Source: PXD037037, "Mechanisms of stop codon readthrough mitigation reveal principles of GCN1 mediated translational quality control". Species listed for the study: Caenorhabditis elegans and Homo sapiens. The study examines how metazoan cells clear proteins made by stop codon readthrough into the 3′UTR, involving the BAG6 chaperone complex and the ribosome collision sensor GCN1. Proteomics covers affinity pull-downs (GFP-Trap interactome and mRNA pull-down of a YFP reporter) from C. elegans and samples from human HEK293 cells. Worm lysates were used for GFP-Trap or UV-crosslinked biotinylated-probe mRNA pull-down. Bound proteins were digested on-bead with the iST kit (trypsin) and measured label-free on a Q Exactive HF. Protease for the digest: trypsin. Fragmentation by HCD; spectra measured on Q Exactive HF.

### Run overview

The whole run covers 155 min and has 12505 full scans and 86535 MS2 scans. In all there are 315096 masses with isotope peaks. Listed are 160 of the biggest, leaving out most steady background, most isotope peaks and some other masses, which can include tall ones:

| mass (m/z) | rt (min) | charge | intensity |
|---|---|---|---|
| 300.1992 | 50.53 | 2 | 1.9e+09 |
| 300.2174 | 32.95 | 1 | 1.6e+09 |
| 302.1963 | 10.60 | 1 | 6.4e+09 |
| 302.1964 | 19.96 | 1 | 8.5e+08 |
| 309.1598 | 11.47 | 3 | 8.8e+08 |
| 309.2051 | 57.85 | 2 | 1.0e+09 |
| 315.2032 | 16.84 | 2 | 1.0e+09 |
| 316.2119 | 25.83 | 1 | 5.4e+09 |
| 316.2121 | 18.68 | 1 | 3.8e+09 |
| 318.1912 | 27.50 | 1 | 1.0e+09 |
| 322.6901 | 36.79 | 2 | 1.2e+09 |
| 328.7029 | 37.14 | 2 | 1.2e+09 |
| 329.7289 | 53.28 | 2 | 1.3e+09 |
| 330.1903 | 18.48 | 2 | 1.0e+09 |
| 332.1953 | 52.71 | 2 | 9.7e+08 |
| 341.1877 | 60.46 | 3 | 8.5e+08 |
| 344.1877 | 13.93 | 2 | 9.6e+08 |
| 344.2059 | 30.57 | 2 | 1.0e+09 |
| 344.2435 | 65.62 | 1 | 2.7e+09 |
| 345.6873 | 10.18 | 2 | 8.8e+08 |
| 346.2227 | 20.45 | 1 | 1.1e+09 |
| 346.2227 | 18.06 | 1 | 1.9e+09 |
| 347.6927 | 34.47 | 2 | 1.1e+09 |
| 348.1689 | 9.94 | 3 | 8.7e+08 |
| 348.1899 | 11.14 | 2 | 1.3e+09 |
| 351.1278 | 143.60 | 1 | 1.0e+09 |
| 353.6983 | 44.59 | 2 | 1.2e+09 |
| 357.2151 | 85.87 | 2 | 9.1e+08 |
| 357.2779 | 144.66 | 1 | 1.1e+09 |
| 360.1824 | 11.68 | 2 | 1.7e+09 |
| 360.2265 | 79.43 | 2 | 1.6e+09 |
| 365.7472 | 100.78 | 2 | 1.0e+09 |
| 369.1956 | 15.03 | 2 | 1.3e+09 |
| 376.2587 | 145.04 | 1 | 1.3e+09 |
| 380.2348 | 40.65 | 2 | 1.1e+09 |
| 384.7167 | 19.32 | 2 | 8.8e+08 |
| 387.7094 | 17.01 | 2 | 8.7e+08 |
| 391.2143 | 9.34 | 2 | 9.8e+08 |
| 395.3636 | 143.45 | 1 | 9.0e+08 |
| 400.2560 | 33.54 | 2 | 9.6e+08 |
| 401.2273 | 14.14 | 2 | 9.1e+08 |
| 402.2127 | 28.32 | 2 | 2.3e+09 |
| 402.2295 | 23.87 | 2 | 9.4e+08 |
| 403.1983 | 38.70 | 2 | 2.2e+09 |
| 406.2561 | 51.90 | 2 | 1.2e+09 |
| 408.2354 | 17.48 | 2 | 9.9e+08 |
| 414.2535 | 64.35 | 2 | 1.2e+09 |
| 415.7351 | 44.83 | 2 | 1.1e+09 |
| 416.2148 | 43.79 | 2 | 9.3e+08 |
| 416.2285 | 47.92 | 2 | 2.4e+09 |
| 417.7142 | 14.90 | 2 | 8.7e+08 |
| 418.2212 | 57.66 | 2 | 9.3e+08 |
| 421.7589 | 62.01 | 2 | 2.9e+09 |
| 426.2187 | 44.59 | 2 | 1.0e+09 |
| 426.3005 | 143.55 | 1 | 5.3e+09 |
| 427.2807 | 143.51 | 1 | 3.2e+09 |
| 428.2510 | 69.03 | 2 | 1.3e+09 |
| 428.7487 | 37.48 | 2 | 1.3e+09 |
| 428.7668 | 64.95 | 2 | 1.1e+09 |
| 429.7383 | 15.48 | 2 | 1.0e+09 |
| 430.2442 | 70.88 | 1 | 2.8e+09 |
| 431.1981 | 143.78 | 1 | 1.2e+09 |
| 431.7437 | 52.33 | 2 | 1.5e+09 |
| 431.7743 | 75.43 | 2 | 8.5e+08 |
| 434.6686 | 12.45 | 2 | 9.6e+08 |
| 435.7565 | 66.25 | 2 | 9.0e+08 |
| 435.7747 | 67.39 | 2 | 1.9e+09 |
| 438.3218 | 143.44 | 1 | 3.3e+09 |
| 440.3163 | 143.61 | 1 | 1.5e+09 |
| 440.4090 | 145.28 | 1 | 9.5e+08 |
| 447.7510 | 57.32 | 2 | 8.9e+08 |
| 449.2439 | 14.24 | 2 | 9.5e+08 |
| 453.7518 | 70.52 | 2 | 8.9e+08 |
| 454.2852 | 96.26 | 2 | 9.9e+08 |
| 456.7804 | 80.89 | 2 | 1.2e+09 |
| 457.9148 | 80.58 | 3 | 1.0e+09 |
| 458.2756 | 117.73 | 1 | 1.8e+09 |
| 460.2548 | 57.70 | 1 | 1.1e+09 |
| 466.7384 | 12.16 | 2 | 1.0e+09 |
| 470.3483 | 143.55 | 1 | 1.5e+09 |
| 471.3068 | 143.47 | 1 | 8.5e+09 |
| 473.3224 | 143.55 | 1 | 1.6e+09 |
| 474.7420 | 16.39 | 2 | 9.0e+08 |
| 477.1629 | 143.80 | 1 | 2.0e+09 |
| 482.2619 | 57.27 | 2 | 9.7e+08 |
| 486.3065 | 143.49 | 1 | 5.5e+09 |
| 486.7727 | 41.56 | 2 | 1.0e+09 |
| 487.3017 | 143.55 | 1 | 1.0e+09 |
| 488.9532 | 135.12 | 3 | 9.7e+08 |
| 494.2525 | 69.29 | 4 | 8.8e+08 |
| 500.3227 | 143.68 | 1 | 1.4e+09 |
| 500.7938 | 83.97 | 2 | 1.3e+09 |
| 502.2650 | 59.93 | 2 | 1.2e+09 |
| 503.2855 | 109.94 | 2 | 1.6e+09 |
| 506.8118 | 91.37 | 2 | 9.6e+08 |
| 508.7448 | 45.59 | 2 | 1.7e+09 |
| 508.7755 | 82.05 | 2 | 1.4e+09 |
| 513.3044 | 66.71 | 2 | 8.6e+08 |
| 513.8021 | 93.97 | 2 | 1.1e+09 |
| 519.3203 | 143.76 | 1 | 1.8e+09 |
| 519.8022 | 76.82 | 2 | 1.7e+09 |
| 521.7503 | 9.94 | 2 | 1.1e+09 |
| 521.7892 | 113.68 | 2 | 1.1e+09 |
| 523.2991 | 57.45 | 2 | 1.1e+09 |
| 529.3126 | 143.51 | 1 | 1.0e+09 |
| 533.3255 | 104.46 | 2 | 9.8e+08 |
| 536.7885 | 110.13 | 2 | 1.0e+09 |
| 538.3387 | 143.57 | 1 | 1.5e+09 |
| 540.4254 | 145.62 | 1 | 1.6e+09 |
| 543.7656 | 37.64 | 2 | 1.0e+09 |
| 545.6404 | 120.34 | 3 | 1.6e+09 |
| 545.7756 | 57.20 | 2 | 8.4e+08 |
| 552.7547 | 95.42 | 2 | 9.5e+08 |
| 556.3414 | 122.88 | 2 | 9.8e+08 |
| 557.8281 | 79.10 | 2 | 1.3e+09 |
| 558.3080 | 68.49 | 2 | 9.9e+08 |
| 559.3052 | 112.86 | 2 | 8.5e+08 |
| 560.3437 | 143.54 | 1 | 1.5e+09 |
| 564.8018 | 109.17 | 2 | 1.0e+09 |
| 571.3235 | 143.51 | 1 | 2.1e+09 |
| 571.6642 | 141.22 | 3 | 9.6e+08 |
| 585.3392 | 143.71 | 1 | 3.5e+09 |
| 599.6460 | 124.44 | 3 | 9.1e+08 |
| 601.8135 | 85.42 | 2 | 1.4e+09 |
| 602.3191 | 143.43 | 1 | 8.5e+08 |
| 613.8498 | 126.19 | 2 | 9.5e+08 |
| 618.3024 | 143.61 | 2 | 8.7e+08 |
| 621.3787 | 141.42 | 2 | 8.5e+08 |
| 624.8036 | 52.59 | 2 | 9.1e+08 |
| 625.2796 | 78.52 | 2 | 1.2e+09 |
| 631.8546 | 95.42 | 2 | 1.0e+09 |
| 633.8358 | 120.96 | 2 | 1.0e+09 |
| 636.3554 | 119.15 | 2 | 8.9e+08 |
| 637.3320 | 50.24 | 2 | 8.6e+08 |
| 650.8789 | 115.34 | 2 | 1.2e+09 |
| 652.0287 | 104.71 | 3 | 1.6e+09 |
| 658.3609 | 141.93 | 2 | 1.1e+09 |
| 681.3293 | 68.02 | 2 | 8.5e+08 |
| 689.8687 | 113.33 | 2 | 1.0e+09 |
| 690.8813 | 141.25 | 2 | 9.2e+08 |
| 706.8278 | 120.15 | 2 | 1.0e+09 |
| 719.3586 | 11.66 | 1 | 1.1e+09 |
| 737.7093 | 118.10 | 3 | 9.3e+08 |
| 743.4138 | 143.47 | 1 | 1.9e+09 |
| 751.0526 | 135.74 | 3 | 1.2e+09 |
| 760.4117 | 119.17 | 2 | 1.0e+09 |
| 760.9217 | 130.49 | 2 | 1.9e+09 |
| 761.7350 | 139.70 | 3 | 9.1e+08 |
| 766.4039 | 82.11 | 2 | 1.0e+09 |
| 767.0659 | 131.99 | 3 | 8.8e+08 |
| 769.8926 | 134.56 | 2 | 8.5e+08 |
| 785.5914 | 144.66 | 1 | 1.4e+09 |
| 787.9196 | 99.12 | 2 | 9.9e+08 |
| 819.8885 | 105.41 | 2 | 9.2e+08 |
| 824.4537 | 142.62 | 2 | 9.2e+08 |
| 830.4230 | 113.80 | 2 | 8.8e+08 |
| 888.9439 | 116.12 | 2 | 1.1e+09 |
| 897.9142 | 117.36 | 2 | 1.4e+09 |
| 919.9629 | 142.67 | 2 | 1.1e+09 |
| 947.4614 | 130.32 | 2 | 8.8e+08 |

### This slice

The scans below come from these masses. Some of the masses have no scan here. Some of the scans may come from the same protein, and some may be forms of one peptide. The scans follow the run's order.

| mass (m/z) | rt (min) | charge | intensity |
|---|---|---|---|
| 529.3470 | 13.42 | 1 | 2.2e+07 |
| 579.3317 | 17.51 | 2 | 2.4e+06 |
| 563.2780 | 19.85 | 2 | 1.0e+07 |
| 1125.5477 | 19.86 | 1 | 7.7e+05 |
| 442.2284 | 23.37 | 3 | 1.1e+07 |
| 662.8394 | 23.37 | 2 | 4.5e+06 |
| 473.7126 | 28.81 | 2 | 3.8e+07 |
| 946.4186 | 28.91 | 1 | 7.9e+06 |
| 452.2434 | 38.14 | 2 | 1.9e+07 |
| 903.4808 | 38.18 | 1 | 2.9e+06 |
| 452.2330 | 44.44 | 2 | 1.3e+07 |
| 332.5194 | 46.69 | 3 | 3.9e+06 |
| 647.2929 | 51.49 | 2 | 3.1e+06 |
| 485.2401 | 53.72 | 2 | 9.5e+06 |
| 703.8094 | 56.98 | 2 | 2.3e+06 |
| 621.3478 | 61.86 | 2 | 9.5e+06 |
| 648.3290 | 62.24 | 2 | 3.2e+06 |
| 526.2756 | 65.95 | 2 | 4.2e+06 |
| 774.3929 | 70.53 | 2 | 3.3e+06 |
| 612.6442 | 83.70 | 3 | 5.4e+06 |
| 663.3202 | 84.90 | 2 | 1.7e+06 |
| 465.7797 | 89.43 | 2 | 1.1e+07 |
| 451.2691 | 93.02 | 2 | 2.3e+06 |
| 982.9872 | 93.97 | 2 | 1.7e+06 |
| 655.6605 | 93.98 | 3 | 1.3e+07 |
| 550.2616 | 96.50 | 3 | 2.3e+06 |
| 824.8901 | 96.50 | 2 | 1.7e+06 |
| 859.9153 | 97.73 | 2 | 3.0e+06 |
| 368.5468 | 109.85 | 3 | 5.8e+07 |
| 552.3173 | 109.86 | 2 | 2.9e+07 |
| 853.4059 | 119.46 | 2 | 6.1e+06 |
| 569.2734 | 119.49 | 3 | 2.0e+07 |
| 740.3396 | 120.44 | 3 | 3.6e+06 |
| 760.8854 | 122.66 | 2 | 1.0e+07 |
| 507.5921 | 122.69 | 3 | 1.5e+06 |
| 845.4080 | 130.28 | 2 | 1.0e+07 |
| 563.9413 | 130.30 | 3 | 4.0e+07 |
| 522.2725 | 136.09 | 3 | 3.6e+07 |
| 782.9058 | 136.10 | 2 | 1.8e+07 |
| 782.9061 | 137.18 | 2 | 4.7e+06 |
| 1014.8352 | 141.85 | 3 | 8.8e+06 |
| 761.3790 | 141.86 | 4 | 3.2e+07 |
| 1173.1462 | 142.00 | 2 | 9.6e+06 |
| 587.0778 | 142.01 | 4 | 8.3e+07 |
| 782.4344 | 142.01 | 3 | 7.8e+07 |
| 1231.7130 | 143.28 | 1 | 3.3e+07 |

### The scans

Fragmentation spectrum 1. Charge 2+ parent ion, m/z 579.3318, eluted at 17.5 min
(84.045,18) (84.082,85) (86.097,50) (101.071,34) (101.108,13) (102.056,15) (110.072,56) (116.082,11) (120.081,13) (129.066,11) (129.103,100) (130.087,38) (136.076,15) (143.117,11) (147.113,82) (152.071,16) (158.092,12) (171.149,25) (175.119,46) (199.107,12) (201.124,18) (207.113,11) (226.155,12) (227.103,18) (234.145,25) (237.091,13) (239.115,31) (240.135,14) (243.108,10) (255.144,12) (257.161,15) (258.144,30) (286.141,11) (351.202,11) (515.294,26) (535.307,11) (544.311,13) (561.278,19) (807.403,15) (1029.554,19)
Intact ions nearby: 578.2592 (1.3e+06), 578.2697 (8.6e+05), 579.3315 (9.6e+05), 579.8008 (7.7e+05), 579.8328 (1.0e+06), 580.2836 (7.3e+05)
Match: KPEVATGTVQK
P(correct): 0.90
Other possibilities: none
Interpreted peaks:
84.045,imm(E-H2O)
84.082,imm(K-NH3)
101.071,imm(Q)
101.108,a1+
102.056,imm(E)
129.103,y1-H2O+
130.087,y1-NH3+
147.113,y1+
226.155,b2+
257.161,y2-H2O+
258.144,y2-NH3+
1029.554,y10+

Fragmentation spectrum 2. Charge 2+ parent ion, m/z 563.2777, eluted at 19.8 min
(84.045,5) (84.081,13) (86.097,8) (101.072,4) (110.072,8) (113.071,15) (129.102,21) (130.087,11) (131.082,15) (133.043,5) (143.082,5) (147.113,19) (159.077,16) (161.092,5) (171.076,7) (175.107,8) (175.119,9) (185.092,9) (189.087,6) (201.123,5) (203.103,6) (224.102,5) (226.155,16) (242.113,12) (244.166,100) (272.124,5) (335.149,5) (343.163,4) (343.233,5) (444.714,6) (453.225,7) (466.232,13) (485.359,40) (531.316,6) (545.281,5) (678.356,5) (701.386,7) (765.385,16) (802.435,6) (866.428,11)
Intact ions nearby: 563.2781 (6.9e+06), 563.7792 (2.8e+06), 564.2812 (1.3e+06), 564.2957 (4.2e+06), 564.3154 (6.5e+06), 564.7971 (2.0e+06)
Match: ASTTSM[Oxidation]TSVPK
P(correct): 0.99
Other possibilities: none
Interpreted peaks:
84.081,imm(K-NH3)
129.102,y1-H2O+
130.087,y1-NH3+
131.082,a2+
147.113,y1+
159.077,b2+
161.092,ST-CO internal
171.076,ST-H2O internal
175.107,TT-CO internal
185.092,TT-H2O internal
189.087,ST internal
203.103,TT internal
226.155,y2-H2O+
242.113,b3-H2O+
244.166,y2+
343.163,b4-H2O+
343.233,y3+
531.316,y5+
678.356,y6+
701.386,y7-CH4SO+
765.385,y7+
802.435,y8-CH4SO+
866.428,y8+

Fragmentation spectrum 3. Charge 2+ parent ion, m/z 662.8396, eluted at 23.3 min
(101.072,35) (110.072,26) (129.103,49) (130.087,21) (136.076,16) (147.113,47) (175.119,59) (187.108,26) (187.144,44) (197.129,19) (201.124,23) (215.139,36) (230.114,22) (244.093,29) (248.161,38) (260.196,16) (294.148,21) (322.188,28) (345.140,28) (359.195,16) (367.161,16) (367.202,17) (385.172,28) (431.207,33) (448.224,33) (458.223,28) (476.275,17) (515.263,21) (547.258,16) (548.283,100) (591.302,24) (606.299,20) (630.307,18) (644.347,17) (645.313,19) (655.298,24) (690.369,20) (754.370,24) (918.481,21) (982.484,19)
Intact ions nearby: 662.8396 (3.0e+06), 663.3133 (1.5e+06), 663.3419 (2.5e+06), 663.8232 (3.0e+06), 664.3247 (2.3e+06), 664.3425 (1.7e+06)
Match: LTQDIVSHHM[Oxidation]K
P(correct): 0.99
Other possibilities: none
Interpreted peaks:
101.072,imm(Q)
110.072,imm(H)
129.103,y1-H2O+
130.087,y1-NH3+
147.113,y1+
187.144,a2+
197.129,b2-H2O+
215.139,b2+
294.148,y2+
345.140,TQD internal
431.207,y3+
458.223,b4+
547.258,y9-NH3++
591.302,y5-CH4SO+
606.299,y10++
655.298,y5+
690.369,y6-CH4SO+
754.370,y6+
918.481,y8-CH4SO+
982.484,y8+

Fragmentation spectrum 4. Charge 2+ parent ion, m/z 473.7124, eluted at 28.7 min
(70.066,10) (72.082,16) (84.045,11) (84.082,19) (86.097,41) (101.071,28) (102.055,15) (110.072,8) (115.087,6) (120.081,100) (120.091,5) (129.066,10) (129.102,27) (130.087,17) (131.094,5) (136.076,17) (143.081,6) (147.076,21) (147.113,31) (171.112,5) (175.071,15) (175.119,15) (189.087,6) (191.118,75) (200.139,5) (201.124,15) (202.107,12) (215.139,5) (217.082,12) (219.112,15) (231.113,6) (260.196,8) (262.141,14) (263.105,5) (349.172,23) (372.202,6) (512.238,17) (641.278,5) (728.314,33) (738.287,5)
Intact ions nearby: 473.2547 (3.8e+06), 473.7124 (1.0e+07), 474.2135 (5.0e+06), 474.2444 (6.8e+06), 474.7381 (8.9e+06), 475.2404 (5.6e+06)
Match: AFSEYSDK
P(correct): 0.99
Other possibilities: none
Interpreted peaks:
84.045,imm(E-H2O)
84.082,imm(K-NH3)
102.055,imm(E)
120.081,imm(F)
129.102,y1-H2O+
130.087,y1-NH3+
136.076,imm(Y)
147.113,y1+
189.087,SE-CO internal
191.118,a2+
217.082,SE internal
219.112,b2+
262.141,y2+
349.172,y3+
512.238,y4+
641.278,y5+
728.314,y6+

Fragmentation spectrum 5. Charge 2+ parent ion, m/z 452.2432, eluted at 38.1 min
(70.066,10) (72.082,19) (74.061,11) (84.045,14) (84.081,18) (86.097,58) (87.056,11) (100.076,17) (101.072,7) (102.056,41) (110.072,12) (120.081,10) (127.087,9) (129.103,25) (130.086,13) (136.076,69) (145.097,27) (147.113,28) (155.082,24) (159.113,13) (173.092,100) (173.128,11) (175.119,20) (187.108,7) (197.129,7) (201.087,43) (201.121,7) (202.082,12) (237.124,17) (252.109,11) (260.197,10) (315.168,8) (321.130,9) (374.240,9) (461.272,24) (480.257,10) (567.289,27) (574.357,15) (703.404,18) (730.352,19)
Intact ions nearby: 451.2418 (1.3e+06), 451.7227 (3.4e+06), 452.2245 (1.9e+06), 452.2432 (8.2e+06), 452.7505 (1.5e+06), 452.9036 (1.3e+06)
Match: AEELSNLK
P(correct): 0.99
Other possibilities: none
Interpreted peaks:
84.045,imm(E-H2O)
84.081,imm(K-NH3)
86.097,imm(L/I)
87.056,imm(N)
102.056,imm(E)
129.103,y1-H2O+
130.086,y1-NH3+
147.113,y1+
173.092,a2+
201.087,b2+
260.197,y2+
315.168,LSN internal
374.240,y3+
461.272,y4+
574.357,y5+
703.404,y6+

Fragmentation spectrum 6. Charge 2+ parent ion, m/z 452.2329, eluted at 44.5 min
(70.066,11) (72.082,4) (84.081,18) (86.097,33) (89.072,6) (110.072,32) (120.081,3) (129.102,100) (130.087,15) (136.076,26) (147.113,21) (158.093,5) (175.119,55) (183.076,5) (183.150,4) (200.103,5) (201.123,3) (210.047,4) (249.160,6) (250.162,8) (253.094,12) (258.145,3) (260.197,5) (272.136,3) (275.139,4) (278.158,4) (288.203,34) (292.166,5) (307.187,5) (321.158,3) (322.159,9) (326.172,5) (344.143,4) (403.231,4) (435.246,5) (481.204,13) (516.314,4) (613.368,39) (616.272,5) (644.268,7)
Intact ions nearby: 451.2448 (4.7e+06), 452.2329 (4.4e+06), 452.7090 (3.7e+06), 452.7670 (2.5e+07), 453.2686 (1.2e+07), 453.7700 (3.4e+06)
Match: HDLDYLK
P(correct): 0.95
Other possibilities: none
Interpreted peaks:
84.081,imm(K-NH3)
86.097,imm(L/I)
110.072,imm(H)
129.102,y1-H2O+
130.087,y1-NH3+
136.076,imm(Y)
147.113,y1+
253.094,b2+
260.197,y2+
344.143,DLD internal
481.204,b4+
616.272,a5+
644.268,b5+

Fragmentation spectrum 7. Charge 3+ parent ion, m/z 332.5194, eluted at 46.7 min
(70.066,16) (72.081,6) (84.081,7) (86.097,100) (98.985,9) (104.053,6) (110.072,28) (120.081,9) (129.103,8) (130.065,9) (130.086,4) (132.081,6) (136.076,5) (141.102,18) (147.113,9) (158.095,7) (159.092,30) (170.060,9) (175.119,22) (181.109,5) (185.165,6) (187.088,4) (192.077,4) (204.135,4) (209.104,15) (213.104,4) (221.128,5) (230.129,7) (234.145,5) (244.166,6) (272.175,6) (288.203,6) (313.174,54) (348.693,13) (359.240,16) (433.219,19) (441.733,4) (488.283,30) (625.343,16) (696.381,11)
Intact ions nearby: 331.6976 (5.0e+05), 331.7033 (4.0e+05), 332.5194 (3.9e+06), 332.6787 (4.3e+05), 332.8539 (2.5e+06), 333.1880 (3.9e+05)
Match: not identified

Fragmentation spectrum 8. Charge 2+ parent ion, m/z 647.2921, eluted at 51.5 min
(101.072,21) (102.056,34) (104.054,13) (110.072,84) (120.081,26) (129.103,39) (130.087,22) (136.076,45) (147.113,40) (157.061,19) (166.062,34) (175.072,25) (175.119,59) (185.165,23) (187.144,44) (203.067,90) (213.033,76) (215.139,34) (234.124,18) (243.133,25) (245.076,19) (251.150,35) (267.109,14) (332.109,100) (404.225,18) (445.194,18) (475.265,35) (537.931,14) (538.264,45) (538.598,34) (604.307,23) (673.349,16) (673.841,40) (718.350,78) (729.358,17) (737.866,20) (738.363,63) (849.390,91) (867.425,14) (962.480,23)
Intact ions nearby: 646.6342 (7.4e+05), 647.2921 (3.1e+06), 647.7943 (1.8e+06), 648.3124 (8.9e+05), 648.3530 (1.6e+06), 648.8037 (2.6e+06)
Match: SDELMNEATQR
P(correct): 0.99
Other possibilities: none
Interpreted peaks:
101.072,imm(Q)
102.056,imm(E)
104.054,imm(M)
175.072,a2+
175.119,y1+
203.067,b2+
332.109,b3+
404.225,y3+
445.194,b4+
475.265,y4+
604.307,y5+
718.350,y6+
849.390,y7+
962.480,y8+

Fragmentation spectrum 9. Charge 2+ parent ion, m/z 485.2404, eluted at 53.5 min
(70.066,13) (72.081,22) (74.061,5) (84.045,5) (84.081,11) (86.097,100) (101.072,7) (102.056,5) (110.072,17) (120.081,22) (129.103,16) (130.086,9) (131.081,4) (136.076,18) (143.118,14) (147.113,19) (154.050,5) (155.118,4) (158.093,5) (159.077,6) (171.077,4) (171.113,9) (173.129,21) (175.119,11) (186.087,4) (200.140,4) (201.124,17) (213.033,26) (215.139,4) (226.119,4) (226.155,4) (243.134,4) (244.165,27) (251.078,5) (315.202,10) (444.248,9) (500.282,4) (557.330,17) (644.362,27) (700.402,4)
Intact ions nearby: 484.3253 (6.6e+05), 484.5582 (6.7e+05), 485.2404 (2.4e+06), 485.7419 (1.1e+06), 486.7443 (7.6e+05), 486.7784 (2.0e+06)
Match: SM[Oxidation]FAVVGDK
P(correct): 0.60
Other possibilities: none
Interpreted peaks:
72.081,imm(V)
84.081,imm(K-NH3)
120.081,imm(F)
129.103,y1-H2O+
130.086,y1-NH3+
147.113,y1+
171.077,b2-CH4SO+

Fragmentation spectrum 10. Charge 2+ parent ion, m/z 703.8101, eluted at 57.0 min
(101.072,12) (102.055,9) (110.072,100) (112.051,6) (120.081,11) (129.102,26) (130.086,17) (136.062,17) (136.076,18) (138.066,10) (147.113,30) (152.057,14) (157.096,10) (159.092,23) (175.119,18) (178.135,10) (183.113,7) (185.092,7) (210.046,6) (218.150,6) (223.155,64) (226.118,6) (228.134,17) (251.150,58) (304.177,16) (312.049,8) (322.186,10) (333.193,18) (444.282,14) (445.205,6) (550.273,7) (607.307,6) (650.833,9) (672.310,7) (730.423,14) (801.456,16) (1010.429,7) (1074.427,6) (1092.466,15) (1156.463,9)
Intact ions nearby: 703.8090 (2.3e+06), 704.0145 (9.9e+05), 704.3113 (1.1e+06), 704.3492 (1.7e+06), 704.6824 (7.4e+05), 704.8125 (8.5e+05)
Match: HLAMEM[Oxidation]SEEWK
P(correct): 0.45
Other possibilities: HLAM[Oxidation]EMSEEWK (0.45)
Same sequence; the site is what is uncertain.
Interpreted peaks under the best match:
102.055,imm(E)
110.072,imm(H)
129.102,y1-H2O+
130.086,y1-NH3+
147.113,y1+
159.092,imm(W)
223.155,a2+
251.150,b2+
304.177,b3-H2O+
322.186,b3+
333.193,y2+
445.205,y3-NH3+
1010.429,b9-CH4SO+
1074.427,b9+
1092.466,y9-CH4SO+
1156.463,y9+

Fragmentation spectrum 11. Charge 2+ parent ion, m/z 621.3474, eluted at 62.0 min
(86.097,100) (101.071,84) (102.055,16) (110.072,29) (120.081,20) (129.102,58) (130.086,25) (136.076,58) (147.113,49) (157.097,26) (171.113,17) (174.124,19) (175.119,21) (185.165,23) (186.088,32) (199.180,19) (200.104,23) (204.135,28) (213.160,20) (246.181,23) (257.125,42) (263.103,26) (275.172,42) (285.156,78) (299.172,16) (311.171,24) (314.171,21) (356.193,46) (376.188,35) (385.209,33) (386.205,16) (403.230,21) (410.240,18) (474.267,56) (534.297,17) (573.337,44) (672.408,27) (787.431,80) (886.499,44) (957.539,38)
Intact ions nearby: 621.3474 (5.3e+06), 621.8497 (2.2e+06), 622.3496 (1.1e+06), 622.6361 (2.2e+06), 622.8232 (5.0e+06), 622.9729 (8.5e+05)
Match: VGQAVDVVAQAGK
P(correct): 0.99
Other possibilities: none
Interpreted peaks:
101.071,imm(Q)
129.102,a2+
130.086,y1-NH3+
147.113,y1+
157.097,b2+
171.113,AV internal
186.088,GQ internal
200.104,QA internal
204.135,y2+
257.125,GQA internal
275.172,y3+
285.156,b3+
299.172,QAV internal
314.171,VDV internal
356.193,b4+
385.209,y8-H2O++
386.205,y4-NH3+
403.230,y4+
474.267,y5+
534.297,y11-H2O++
573.337,y6+
672.408,y7+
787.431,y8+
886.499,y9+
957.539,y10+

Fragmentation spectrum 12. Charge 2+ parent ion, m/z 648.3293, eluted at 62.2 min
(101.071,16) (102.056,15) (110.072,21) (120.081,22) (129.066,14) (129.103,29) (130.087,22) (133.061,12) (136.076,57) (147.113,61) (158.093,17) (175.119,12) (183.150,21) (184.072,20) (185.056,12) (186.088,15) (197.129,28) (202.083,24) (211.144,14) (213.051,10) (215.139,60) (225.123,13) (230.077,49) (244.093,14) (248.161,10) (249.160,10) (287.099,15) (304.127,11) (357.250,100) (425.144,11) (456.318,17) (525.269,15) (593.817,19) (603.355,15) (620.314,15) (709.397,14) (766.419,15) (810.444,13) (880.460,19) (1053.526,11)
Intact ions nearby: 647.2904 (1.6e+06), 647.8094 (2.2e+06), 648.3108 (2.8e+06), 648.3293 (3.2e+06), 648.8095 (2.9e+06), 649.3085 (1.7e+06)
Match: EIDQTAINTYK
P(correct): 0.99
Other possibilities: none
Interpreted peaks:
101.071,imm(Q)
102.056,a1+
129.103,y1-H2O+
130.087,y1-NH3+
136.076,imm(Y)
147.113,y1+
215.139,a2+
225.123,b2-H2O+
525.269,y4+
709.397,y6+
810.444,y7+
1053.526,y9+

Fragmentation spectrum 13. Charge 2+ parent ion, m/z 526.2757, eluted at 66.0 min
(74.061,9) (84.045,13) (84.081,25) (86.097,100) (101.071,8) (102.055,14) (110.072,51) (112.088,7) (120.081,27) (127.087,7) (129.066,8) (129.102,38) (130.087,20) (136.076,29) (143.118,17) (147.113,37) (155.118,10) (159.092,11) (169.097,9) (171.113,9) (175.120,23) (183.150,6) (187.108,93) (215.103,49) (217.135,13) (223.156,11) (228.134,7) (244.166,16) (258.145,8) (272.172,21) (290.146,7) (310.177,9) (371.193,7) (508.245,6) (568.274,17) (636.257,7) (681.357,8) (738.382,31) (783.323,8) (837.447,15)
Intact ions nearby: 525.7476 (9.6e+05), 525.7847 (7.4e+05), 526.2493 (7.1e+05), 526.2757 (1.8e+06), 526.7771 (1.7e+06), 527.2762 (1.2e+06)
Match: DVVGLGSNYK
P(correct): 0.99
Other possibilities: none
Interpreted peaks:
84.081,imm(K-NH3)
86.097,imm(L/I)
129.102,y1-H2O+
130.087,y1-NH3+
136.076,imm(Y)
143.118,GL-CO internal
147.113,y1+
171.113,GL internal
187.108,a2+
215.103,b2+
228.134,GLG internal
258.145,LGS internal
310.177,y2+
371.193,b4+
568.274,y5+
681.357,y6+
738.382,y7+
837.447,y8+

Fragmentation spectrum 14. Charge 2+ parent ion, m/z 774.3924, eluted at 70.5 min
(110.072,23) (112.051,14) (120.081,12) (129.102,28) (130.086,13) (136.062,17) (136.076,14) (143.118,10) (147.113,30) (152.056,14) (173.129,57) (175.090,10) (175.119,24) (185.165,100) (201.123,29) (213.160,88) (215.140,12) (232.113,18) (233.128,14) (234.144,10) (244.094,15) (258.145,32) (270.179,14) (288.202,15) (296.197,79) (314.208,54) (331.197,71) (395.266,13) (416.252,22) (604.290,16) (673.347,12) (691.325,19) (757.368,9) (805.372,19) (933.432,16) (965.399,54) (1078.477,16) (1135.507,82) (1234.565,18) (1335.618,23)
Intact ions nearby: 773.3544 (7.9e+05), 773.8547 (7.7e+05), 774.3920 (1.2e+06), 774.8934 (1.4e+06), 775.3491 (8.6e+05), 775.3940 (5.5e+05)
Match: VITVGIC[Carbamidomethyl]NSGSEPSK
P(correct): 0.99
Other possibilities: none
Interpreted peaks:
129.102,y1-H2O+
130.086,y1-NH3+
147.113,y1+
173.129,TV-CO internal
185.165,a2+
201.123,TV internal
213.160,b2+
215.140,IT internal
234.144,y2+
258.145,TVG internal
270.179,VGI internal
296.197,b3-H2O+
314.208,b3+
331.197,y3+
395.266,b4-H2O+
604.290,y6+
691.325,y7+
805.372,y8+
965.399,y9+
1078.477,y10+
1135.507,y11+
1234.565,y12+
1335.618,y13+

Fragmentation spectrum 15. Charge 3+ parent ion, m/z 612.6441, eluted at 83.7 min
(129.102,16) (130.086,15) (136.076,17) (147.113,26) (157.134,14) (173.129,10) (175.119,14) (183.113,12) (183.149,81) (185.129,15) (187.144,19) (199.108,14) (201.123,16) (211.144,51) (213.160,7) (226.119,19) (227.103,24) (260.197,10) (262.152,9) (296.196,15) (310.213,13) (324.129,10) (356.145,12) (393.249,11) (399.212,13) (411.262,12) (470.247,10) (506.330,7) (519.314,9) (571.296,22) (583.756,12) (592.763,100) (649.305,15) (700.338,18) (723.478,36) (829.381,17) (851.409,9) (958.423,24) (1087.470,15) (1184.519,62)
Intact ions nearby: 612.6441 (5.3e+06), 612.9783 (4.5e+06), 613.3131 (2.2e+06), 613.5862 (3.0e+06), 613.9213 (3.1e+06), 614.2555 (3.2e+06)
Match: GAPIVTLPEEEETAHSR
P(correct): 0.99
Other possibilities: none
Interpreted peaks:
173.129,VT-CO internal
175.119,y1+
183.113,VT-H2O internal
183.149,PI-CO internal
199.108,PE-CO internal
201.123,VT internal
211.144,PI internal
213.160,IV internal
226.119,b3+
227.103,PE internal
262.152,y2+
310.213,PIV internal
356.145,PEE internal
399.212,y3+
411.262,PIVT internal
470.247,y4+
571.296,y5+
583.756,y10-H2O++
592.763,y10++
649.305,y11++
700.338,y6+
829.381,y7+
958.423,y8+
1087.470,y9+
1184.519,y10+

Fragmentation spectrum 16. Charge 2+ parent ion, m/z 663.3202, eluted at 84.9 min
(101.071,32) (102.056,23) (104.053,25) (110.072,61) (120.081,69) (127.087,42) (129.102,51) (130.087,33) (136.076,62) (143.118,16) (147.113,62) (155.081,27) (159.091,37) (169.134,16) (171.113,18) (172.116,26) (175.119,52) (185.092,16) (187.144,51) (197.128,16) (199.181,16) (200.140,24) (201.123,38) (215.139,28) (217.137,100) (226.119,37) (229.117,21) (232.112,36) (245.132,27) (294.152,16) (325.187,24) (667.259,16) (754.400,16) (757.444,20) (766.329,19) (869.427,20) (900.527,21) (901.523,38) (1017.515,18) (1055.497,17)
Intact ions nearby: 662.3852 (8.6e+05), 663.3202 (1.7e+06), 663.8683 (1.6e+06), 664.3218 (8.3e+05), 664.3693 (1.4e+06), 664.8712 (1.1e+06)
Match: MLTTLVEDEM[Oxidation]K
P(correct): 0.99
Other possibilities: none
Interpreted peaks:
102.056,imm(E)
104.053,imm(M)
129.102,y1-H2O+
130.087,y1-NH3+
147.113,y1+
217.137,a2+
245.132,b2+
294.152,y2+
667.259,y5+
766.329,y6+
1017.515,y9-CH4SO+

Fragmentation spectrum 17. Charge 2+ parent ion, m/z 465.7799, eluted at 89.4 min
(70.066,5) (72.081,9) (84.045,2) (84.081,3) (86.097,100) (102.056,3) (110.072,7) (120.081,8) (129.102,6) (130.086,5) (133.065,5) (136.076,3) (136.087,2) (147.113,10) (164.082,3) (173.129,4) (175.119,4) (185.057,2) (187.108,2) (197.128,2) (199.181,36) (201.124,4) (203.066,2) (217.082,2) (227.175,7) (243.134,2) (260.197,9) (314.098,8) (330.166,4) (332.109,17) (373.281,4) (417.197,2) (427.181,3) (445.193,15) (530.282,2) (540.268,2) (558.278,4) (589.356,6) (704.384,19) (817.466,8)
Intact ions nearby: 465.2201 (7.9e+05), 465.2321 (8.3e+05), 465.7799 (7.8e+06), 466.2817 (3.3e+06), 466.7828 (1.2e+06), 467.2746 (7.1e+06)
Match: LLDSELIK
P(correct): 0.99
Other possibilities: none
Interpreted peaks:
84.045,imm(E-H2O)
84.081,imm(K-NH3)
86.097,imm(L/I)
102.056,imm(E)
129.102,y1-H2O+
130.086,y1-NH3+
147.113,y1+
185.057,DS-H2O internal
199.181,a2+
203.066,DS internal
217.082,SE internal
227.175,b2+
243.134,EL internal
260.197,y2+
314.098,DSE-H2O internal
330.166,SEL internal
332.109,DSE internal
373.281,y3+
445.193,LDSE internal
530.282,a5+
540.268,b5-H2O+
558.278,b5+
589.356,y5+
704.384,y6+
817.466,y7+

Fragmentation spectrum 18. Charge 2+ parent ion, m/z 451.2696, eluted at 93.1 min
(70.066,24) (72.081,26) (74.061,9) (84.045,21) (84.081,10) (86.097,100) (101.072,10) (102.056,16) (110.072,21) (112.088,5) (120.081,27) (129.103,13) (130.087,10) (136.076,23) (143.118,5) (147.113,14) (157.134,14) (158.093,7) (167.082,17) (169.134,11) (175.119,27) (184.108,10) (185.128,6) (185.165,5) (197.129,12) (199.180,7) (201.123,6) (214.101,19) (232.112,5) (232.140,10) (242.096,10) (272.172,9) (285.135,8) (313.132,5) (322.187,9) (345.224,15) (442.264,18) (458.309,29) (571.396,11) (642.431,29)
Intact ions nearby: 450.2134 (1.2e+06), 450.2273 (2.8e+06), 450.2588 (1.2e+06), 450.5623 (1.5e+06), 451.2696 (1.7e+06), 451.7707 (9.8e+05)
Match: QMAILLGR
P(correct): 0.99
Other possibilities: none
Interpreted peaks:
84.045,imm(Q-NH3)
86.097,imm(L/I)
101.072,a1+
112.088,imm(R-NH3)
157.134,AI-CO internal
158.093,y1-NH3+
175.119,y1+
185.128,AI internal
232.112,a2+
232.140,y2+
242.096,b2-H2O+
313.132,b3-H2O+
345.224,y3+
442.264,parent-H2O++
458.309,y4+
571.396,y5+
642.431,y6+

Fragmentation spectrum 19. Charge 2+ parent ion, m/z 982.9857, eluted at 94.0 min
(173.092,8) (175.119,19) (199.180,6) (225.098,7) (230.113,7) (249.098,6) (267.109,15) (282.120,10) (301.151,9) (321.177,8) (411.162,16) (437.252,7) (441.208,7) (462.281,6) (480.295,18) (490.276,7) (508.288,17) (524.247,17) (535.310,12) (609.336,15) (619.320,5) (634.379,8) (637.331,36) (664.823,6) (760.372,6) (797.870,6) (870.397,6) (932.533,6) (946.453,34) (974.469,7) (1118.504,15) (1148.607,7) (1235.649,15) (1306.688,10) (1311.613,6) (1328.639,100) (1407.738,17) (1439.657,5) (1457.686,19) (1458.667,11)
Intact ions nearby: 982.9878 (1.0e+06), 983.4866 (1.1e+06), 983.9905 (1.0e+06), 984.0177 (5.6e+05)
Match: ILGSHEPIGDWGHEYVR
P(correct): 0.99
Other possibilities: none
Interpreted peaks:
175.119,y1+
199.180,a2+
225.098,SH internal
249.098,HE-H2O internal
267.109,HE internal
282.120,GSH internal
411.162,GSHE internal
437.252,y3+
480.295,a5+
490.276,b5-H2O+
508.288,b5+
609.336,a6+
619.320,b6-H2O+
637.331,b6+
664.823,y11++
760.372,y6+
797.870,y13++
946.453,y7+
974.469,parent-NH3++
1118.504,y9+
1311.613,y11-NH3+
1328.639,y11+
1457.686,y12+

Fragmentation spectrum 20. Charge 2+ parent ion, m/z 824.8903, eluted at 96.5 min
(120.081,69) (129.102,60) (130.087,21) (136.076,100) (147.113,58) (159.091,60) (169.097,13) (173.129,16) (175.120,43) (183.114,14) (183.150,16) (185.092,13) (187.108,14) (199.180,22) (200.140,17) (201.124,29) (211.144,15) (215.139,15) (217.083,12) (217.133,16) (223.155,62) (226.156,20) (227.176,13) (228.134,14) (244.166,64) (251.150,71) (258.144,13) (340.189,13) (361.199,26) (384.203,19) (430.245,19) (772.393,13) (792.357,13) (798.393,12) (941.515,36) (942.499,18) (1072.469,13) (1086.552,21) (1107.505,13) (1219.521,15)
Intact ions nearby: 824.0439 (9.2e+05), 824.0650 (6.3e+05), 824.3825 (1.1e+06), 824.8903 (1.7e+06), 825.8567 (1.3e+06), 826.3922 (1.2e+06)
Match: HLQYANAC[Carbamidomethyl]NFWPK
P(correct): 0.99
Other possibilities: none
Interpreted peaks:
120.081,imm(F)
129.102,y1-H2O+
130.087,y1-NH3+
136.076,imm(Y)
147.113,y1+
159.091,imm(W)
223.155,a2+
226.156,y2-H2O+
244.166,y2+
251.150,b2+
361.199,b3-H2O+
430.245,y3+
798.393,b7+
1072.469,b9+
1107.505,y9+

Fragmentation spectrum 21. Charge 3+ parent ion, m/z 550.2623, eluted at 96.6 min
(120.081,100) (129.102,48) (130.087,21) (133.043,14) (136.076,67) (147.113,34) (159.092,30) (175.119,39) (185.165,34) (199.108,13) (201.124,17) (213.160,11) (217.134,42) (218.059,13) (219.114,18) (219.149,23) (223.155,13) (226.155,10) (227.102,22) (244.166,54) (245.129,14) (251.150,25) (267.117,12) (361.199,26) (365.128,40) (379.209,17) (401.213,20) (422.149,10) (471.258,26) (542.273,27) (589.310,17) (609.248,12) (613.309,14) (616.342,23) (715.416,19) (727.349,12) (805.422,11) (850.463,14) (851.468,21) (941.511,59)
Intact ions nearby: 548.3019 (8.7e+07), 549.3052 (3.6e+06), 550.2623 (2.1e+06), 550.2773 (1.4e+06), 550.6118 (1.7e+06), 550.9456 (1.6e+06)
The same neutral mass as scan 20, in a different charge state and at about the same time. Shared peaks include scan 20's b2+, y1+ and y2+.
Match: HLQYANAC[Carbamidomethyl]NFWPK
P(correct): 0.99
Other possibilities: none
Interpreted peaks:
120.081,imm(F)
129.102,y1-H2O+
130.087,y1-NH3+
133.043,imm(C(cam))
136.076,imm(Y)
147.113,y1+
159.092,imm(W)
223.155,a2+
226.155,y2-H2O+
244.166,y2+
251.150,b2+
361.199,b3-H2O+
379.209,b3+
422.149,C[Carbamidomethyl]NF internal
542.273,b4+
613.309,b5+
727.349,b6+

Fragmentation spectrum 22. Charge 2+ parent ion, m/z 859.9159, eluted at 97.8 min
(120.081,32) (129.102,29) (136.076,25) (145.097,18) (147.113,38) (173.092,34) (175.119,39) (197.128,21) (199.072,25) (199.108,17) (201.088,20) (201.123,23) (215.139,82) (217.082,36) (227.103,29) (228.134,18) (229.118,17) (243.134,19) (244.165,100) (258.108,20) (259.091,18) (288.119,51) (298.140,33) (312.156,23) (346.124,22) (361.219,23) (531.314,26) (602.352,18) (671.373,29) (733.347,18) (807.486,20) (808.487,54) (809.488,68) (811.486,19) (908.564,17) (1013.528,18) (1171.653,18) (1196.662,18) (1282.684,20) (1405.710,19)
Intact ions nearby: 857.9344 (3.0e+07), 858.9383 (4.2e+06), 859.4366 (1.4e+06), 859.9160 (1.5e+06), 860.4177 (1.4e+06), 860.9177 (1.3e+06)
Match: EISEEEAEQAASSIPK as its M+1 isotope
P(correct): 0.80
Other possibilities: none
Interpreted peaks:
129.102,y1-H2O+
147.113,y1+
215.139,a2+
243.134,b2+
244.165,y2+
312.156,b3-H2O+
346.124,SEE internal
531.314,y5+
602.352,y6+

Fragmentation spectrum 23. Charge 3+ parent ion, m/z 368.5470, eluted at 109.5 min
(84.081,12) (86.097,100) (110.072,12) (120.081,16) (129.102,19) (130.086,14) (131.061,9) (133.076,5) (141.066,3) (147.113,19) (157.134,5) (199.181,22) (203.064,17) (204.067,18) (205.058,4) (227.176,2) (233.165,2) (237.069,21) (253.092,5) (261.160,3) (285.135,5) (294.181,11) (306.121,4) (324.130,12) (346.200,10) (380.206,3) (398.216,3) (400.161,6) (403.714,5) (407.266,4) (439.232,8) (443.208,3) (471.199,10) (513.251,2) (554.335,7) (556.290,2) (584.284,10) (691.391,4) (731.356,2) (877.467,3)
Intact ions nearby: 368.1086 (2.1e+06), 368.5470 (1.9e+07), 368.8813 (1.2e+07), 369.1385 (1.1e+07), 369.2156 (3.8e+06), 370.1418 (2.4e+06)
Match: LIADHFLFK
P(correct): 0.99
Other possibilities: none
Interpreted peaks:
84.081,imm(K-NH3)
86.097,imm(L/I)
110.072,imm(H)
120.081,imm(F)
129.102,y1-H2O+
130.086,y1-NH3+
147.113,y1+
199.181,a2+
227.176,b2+
233.165,FL-CO internal
253.092,DH internal
261.160,FL internal
285.135,HF internal
294.181,y2+
324.130,ADH internal
346.200,y5++
398.216,HFL internal
400.161,DHF internal
403.714,y6++
407.266,y3+
439.232,y7++
471.199,ADHF internal
554.335,y4+
691.391,y5+

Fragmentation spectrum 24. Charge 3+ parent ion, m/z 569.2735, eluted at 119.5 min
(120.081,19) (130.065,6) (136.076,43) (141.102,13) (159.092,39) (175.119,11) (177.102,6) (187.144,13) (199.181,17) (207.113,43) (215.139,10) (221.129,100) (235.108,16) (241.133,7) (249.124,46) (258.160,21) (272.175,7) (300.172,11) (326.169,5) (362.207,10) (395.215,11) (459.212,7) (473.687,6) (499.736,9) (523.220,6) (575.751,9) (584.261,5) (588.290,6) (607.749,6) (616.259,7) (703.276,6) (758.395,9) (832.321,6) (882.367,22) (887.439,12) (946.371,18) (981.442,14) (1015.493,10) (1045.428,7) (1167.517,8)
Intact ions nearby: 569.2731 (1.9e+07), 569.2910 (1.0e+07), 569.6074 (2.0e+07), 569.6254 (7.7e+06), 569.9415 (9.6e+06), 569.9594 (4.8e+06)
Match: TFLIWVNEEDHM[Oxidation]R
P(correct): 0.99
Other possibilities: none
Interpreted peaks:
120.081,imm(F)
159.092,imm(W)
175.119,y1+
221.129,a2+
249.124,b2+
272.175,IW-CO internal
300.172,IW internal
362.207,b3+
395.215,y3-CH4SO+
459.212,y3+
473.687,y7++
523.220,y8++
584.261,y9-CH4SO++
607.749,y9-NH3++
616.259,y9++
703.276,y5+
832.321,y6+
882.367,y7-CH4SO+
946.371,y7+
981.442,y8-CH4SO+
1045.428,y8+
1167.517,y9-CH4SO+
Probably mixed in: AYELTLQEGLHFER (3+, m/z 569.29): b2+ 235.108, y4+ 588.290, y6+ 758.395, y7+ 887.439, y8+ 1015.493

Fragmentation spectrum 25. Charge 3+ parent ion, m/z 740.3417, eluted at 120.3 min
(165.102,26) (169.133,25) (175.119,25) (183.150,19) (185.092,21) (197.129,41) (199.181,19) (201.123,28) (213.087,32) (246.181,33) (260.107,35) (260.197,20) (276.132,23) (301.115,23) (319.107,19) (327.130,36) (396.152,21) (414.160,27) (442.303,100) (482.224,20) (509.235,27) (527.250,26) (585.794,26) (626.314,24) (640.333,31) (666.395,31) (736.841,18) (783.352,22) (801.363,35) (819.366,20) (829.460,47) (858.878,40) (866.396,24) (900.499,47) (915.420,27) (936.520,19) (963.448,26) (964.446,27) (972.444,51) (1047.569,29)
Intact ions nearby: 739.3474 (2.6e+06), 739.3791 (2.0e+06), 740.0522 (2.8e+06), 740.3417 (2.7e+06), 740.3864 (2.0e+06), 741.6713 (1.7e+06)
Match: FQNLDEASAEAFDREFSSR
P(correct): 0.90
Other possibilities: none
Interpreted peaks:
175.119,y1+
276.132,b2+
736.841,y13++
801.363,y14++
858.878,y15++
915.420,y16++
972.444,y17++
Probably mixed in: VPDNSIIIGNM[Oxidation]FAYSHPVVK (3+, m/z 739.72): b2+ 197.129, y2+ 246.181, y4+ 442.303, b6+ 626.314, y6+ 666.395, y7+ 829.460, y8+ 900.499, y9+ 1047.569

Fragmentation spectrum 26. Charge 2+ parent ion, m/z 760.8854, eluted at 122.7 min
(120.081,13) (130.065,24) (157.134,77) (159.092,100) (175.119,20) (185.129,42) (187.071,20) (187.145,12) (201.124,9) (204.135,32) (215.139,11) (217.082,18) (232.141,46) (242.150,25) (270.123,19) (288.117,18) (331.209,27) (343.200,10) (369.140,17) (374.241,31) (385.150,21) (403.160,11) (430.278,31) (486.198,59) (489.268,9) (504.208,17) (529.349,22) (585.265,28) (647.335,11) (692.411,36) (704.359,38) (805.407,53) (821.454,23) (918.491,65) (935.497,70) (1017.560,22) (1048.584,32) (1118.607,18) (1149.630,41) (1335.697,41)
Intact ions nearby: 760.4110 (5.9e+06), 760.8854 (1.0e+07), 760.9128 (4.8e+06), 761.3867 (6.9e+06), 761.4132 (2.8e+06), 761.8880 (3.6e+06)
Match: DTWTVITGGTDGIGK
P(correct): 0.99
Other possibilities: none
Interpreted peaks:
159.092,imm(W)
187.145,IT-CO internal
201.124,TV internal
204.135,y2+
215.139,IT internal
217.082,b2+
374.241,y4+
385.150,b3-H2O+
403.160,b3+
486.198,b4-H2O+
489.268,y5+
504.208,b4+
585.265,b5-H2O+
647.335,y7+
704.359,y8+
805.407,y9+
918.491,y10+
1017.560,y11+
1118.607,y12+
Probably mixed in: ALGETLNEYVVVGR (2+, m/z 760.41): y1+ 175.119, b2+ 185.129, y2+ 232.141, b3+ 242.150, y3+ 331.209, y4+ 430.278, y5+ 529.349, y6+ 692.411, y7+ 821.454, y8+ 935.497, y9+ 1048.584, y10+ 1149.630, y12+ 1335.697

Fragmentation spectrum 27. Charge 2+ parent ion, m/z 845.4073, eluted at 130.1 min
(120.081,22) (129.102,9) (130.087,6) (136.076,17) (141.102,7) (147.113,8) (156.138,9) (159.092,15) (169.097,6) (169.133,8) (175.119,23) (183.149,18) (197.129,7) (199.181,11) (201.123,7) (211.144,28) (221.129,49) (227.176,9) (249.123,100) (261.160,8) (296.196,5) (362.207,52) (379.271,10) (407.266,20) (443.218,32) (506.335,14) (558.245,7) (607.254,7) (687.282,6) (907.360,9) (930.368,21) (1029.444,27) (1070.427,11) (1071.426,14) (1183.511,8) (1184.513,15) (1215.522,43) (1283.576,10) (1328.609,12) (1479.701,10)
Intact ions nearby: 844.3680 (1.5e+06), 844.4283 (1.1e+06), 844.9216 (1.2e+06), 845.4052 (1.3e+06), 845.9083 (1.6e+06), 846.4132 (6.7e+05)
Relative to scan 24, this peptide measures about 16.00 Da lighter. The peaks in common include that scan's b2+, b3+ and y1+. Shifted by that mass: scan 24's y3+ to 443.218, y5+ to 687.282, y7+ to 930.368, y8+ to 1029.444.
Match: TFLIWVNEEDHMR
P(correct): 0.99
Other possibilities: none
Interpreted peaks:
120.081,imm(F)
159.092,imm(W)
175.119,y1+
199.181,LI-CO internal
221.129,a2+
227.176,LI internal
249.123,b2+
261.160,FL internal
362.207,b3+
443.218,y3+
558.245,y4+
687.282,y5+
930.368,y7+
1029.444,y8+
1215.522,y9+
1328.609,y10+

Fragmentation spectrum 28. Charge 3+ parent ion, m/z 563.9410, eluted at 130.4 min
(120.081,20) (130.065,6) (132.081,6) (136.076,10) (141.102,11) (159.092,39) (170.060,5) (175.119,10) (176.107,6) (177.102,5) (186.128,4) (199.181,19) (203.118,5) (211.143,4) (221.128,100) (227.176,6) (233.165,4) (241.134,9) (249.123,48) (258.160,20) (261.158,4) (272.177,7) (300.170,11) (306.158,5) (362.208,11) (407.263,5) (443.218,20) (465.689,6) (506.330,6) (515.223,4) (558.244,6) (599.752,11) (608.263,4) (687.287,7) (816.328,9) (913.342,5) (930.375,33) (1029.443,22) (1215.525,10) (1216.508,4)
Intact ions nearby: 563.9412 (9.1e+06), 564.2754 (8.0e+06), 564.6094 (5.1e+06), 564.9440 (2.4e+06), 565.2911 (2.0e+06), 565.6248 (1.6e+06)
The same neutral mass as scan 27, at another charge and at about the same time. Recurring here: that scan's b3+, y1+, y3+, y4+, y5+, y7+, y8+ and y9+.
Match: TFLIWVNEEDHMR
P(correct): 0.99
Other possibilities: none
Interpreted peaks:
120.081,imm(F)
159.092,imm(W)
175.119,y1+
199.181,LI-CO internal
221.128,a2+
227.176,LI internal
233.165,FL-CO internal
249.123,b2+
261.158,FL internal
272.177,IW-CO internal
300.170,IW internal
306.158,y2+
362.208,b3+
443.218,y3+
465.689,y7++
515.223,y8++
558.244,y4+
599.752,y9-NH3++
608.263,y9++
687.287,y5+
816.328,y6+
913.342,y7-NH3+
930.375,y7+
1029.443,y8+
1215.525,y9+

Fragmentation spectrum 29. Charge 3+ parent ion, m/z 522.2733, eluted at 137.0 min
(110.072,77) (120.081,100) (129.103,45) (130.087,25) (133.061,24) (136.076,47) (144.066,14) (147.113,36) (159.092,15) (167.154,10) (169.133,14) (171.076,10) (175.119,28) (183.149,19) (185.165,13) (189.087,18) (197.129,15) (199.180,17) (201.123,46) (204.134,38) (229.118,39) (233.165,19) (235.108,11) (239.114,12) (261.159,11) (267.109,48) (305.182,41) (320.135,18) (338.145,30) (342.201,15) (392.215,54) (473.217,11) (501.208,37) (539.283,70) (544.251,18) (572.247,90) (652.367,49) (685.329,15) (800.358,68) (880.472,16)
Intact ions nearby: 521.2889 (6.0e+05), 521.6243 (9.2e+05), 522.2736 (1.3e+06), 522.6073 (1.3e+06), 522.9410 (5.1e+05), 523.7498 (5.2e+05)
Match: HEAYAIDILFSTGK
P(correct): 0.99
Other possibilities: none
Interpreted peaks:
110.072,imm(H)
120.081,imm(F)
129.103,y1-H2O+
130.087,y1-NH3+
136.076,imm(Y)
147.113,y1+
171.076,ST-H2O internal
189.087,ST internal
201.123,ID-CO internal
204.134,y2+
229.118,ID internal
233.165,LF-CO internal
235.108,AY internal
239.114,a2+
261.159,LF internal
267.109,b2+
305.182,y3+
320.135,b3-H2O+
338.145,b3+
342.201,IDI internal
392.215,y4+
473.217,a4+
501.208,b4+
539.283,y5+
544.251,a5+
572.247,b5+
652.367,y6+
685.329,b6+
800.358,b7+
880.472,y8+

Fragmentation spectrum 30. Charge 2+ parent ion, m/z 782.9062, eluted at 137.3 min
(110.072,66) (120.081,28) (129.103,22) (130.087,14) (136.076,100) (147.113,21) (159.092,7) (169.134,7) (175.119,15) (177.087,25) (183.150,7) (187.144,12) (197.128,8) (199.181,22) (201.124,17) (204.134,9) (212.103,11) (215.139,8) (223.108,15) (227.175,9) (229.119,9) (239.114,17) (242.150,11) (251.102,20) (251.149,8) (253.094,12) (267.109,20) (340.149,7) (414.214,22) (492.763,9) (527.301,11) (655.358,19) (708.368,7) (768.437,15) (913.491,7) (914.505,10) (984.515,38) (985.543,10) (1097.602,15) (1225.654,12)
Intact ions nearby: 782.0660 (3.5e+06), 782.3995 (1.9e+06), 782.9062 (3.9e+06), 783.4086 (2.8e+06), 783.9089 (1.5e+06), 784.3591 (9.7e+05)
The same neutral mass as scan 29, at another charge and at about the same time. Recurring here: that scan's b2+, y1+ and y2+.
Match: HEAYAIDILFSTGK
P(correct): 0.60
Other possibilities: none
Interpreted peaks:
110.072,imm(H)
120.081,imm(F)
129.103,y1-H2O+
130.087,y1-NH3+
136.076,imm(Y)
147.113,y1+
204.134,y2+
239.114,a2+
267.109,b2+

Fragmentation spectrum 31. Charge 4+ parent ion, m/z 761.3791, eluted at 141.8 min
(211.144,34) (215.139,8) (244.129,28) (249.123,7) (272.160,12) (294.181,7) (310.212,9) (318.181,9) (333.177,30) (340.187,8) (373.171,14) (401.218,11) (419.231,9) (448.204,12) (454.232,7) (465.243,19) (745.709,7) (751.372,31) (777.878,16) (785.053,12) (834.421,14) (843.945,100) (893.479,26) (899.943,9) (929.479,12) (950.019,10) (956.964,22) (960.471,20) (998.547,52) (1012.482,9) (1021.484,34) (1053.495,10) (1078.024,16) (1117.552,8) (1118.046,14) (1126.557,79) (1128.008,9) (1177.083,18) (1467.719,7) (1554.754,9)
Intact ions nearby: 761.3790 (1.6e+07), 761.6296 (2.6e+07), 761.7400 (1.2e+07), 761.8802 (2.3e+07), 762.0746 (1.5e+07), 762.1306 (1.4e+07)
Match: TAAEFGLTPIENMLSHQLERNEIDGEK
P(correct): 0.99
Other possibilities: none
Interpreted peaks:
211.144,PI internal
215.139,LT internal
244.129,b3+
272.160,GLT internal
318.181,FGL internal
333.177,y3+
340.187,PIE internal
373.171,b4+
419.231,FGLT internal
448.204,y4+
454.232,PIEN internal
751.372,y19+++
777.878,y13++
785.053,b21+++
834.421,y14++
899.943,y15++
956.964,y16++
960.471,y8+
1012.482,y17-H2O++
1021.484,y17++
1078.024,y18++
1117.552,y19-H2O++
1118.046,y19-NH3++
1126.557,y19++
1177.083,b21++
1467.719,y12+
1554.754,y13+

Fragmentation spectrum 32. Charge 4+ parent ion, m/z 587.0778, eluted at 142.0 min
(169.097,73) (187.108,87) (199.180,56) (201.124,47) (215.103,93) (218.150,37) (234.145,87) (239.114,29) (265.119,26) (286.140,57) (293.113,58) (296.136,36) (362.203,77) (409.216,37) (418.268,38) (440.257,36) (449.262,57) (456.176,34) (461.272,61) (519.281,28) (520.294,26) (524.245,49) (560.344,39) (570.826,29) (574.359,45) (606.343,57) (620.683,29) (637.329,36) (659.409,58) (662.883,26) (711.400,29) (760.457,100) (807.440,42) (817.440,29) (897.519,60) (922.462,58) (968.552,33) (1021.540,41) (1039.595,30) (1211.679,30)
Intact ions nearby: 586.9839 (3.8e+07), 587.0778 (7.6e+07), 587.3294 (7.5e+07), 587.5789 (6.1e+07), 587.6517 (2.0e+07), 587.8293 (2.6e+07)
Match: VDLGTHIDGLIATAAHTVVVGASK
P(correct): 0.99
Other possibilities: none
Interpreted peaks:
187.108,a2+
201.124,TV internal
215.103,b2+
234.145,y2+
239.114,TH internal
286.140,DLG internal
296.136,GTH internal
362.203,y4+
440.257,y9-H2O++
449.262,y9++
461.272,y5+
520.294,y11++
560.344,y6+
570.826,y12++
606.343,y13++
620.683,y19+++
659.409,y7+
662.883,y14++
760.457,y8+
897.519,y9+
968.552,y10+
1021.540,b10+
1039.595,y11+
1211.679,y13+
Probably mixed in: LIYEYLFNEGVTVAK (3+, m/z 586.98): y2+ 218.150, y4+ 418.268, b4+ 519.281, y6+ 574.359, y8+ 817.440

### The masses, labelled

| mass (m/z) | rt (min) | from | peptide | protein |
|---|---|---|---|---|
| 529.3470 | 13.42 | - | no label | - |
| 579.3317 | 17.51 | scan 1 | KPEVATGTVQK | pdtf-1 |
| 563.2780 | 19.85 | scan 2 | ASTTSM[Oxidation]TSVPK | rpn-1 |
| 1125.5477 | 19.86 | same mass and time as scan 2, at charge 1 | ASTTSM[Oxidation]TSVPK | rpn-1 |
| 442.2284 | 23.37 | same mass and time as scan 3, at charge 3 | LTQDIVSHHM[Oxidation]K | rpn-1 |
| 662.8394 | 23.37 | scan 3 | LTQDIVSHHM[Oxidation]K | rpn-1 |
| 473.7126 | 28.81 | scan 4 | AFSEYSDK | arginine kinase (O45011) |
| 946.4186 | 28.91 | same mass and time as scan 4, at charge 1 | AFSEYSDK | arginine kinase (O45011) |
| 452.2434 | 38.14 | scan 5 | AEELSNLK | DeHydrogenases, Short chain (Q93545) |
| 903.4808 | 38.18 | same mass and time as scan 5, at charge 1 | AEELSNLK | DeHydrogenases, Short chain (Q93545) |
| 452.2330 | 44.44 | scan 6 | HDLDYLK | dhs-27 |
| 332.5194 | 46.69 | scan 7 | no label | - |
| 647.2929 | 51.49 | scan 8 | SDELMNEATQR | smgl-1 |
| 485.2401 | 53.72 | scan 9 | SM[Oxidation]FAVVGDK (uncertain) | nath-10, if the peptide is right |
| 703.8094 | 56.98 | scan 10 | HLAMEM[Oxidation]SEEWK (site uncertain) | rpn-1 |
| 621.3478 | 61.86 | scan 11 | VGQAVDVVAQAGK | rpn-1 |
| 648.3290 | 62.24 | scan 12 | EIDQTAINTYK | kola-1 |
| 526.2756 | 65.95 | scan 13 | DVVGLGSNYK | smgl-1 |
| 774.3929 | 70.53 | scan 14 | VITVGIC[Carbamidomethyl]NSGSEPSK | kola-1 |
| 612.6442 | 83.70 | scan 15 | GAPIVTLPEEEETAHSR | Myeloid leukemia factor (Q9XXH7) |
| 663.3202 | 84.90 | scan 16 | MLTTLVEDEM[Oxidation]K | rpn-1 |
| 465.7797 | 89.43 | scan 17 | LLDSELIK | smgl-1 |
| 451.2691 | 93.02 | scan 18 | QMAILLGR | rpn-1 |
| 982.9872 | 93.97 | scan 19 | ILGSHEPIGDWGHEYVR | rpn-1 |
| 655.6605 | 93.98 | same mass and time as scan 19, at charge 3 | ILGSHEPIGDWGHEYVR | rpn-1 |
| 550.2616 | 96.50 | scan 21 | HLQYANAC[Carbamidomethyl]NFWPK | arginine kinase (O45011) |
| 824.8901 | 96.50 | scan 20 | HLQYANAC[Carbamidomethyl]NFWPK | arginine kinase (O45011) |
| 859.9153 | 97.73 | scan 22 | EISEEEAEQAASSIPK as its M+1 isotope (uncertain) | Myeloid leukemia factor (Q9XXH7), if the peptide is right |
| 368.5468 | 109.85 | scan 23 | LIADHFLFK | arginine kinase (O45011) |
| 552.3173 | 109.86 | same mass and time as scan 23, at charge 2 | LIADHFLFK | arginine kinase (O45011) |
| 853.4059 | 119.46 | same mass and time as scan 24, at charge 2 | TFLIWVNEEDHM[Oxidation]R | arginine kinase (O45011) |
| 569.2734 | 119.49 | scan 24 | TFLIWVNEEDHM[Oxidation]R | arginine kinase (O45011) |
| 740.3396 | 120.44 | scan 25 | FQNLDEASAEAFDREFSSR | Myeloid leukemia factor (Q9XXH7) |
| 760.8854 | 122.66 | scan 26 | DTWTVITGGTDGIGK | dhs-27 |
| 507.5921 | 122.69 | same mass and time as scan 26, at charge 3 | DTWTVITGGTDGIGK | dhs-27 |
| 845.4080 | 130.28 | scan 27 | TFLIWVNEEDHMR | arginine kinase (O45011) |
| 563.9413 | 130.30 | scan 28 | TFLIWVNEEDHMR | arginine kinase (O45011) |
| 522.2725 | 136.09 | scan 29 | HEAYAIDILFSTGK | Peptidase M24 domain-containing protein (Q9N5B3) |
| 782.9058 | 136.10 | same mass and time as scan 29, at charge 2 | HEAYAIDILFSTGK | Peptidase M24 domain-containing protein (Q9N5B3) |
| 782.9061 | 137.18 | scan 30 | HEAYAIDILFSTGK (uncertain) | Peptidase M24 domain-containing protein (Q9N5B3), if the peptide is right |
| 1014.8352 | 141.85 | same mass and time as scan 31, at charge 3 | TAAEFGLTPIENMLSHQLERNEIDGEK | Peptidase M24 domain-containing protein (Q9N5B3) |
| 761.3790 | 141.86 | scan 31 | TAAEFGLTPIENMLSHQLERNEIDGEK | Peptidase M24 domain-containing protein (Q9N5B3) |
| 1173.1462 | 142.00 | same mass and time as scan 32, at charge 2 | VDLGTHIDGLIATAAHTVVVGASK | Peptidase M24 domain-containing protein (Q9N5B3) |
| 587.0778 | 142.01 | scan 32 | VDLGTHIDGLIATAAHTVVVGASK | Peptidase M24 domain-containing protein (Q9N5B3) |
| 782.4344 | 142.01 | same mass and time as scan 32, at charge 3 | VDLGTHIDGLIATAAHTVVVGASK | Peptidase M24 domain-containing protein (Q9N5B3) |
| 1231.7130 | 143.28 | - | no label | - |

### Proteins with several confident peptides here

- Scans 2, 3, 10, 11, 16, 18 and 19: 7 peptides of 26S proteasome non-ATPase regulatory subunit 2 (rpn-1, Q9GZH5). These scans cover residues 72-82, 132-159, 174-184, 280-287, 889-899 and 912-924 of its 981 residues.
- Scans 4, 20, 21, 23, 24, 27 and 28: 4 peptides of arginine kinase (CELE_W10C8.5, O45011). These scans cover residues 197-204, 224-232, 237-249 and 260-272 of its 399 residues.
- Scans 6 and 26: 2 peptides of Uncharacterized oxidoreductase dhs-27 (dhs-27, Q11177). These scans cover residues 496-517 of its 816 residues.
- Scans 8, 13 and 17: 3 peptides of Neuroblastoma-amplified sequence (smgl-1, P90841). These scans cover residues 767-774, 990-1000 and 1059-1068 of its 1615 residues.
- Scans 12 and 14: 2 peptides of VWFA domain-containing protein (kola-1, Q8IFX6). These scans cover residues 43-57 and 2428-2438 of its 2596 residues.
- Scans 15 and 25: 2 peptides of Myeloid leukemia factor (CELE_Y17G7B.17, Q9XXH7). These scans cover residues 175-193 and 242-258 of its 293 residues. Scan 22 may belong here too.
- Scans 29, 31 and 32: 3 peptides of Peptidase M24 domain-containing protein (CELE_W08E12.7, Q9N5B3). These scans cover residues 119-142, 184-210 and 232-245 of its 391 residues. Scan 30 may belong here too.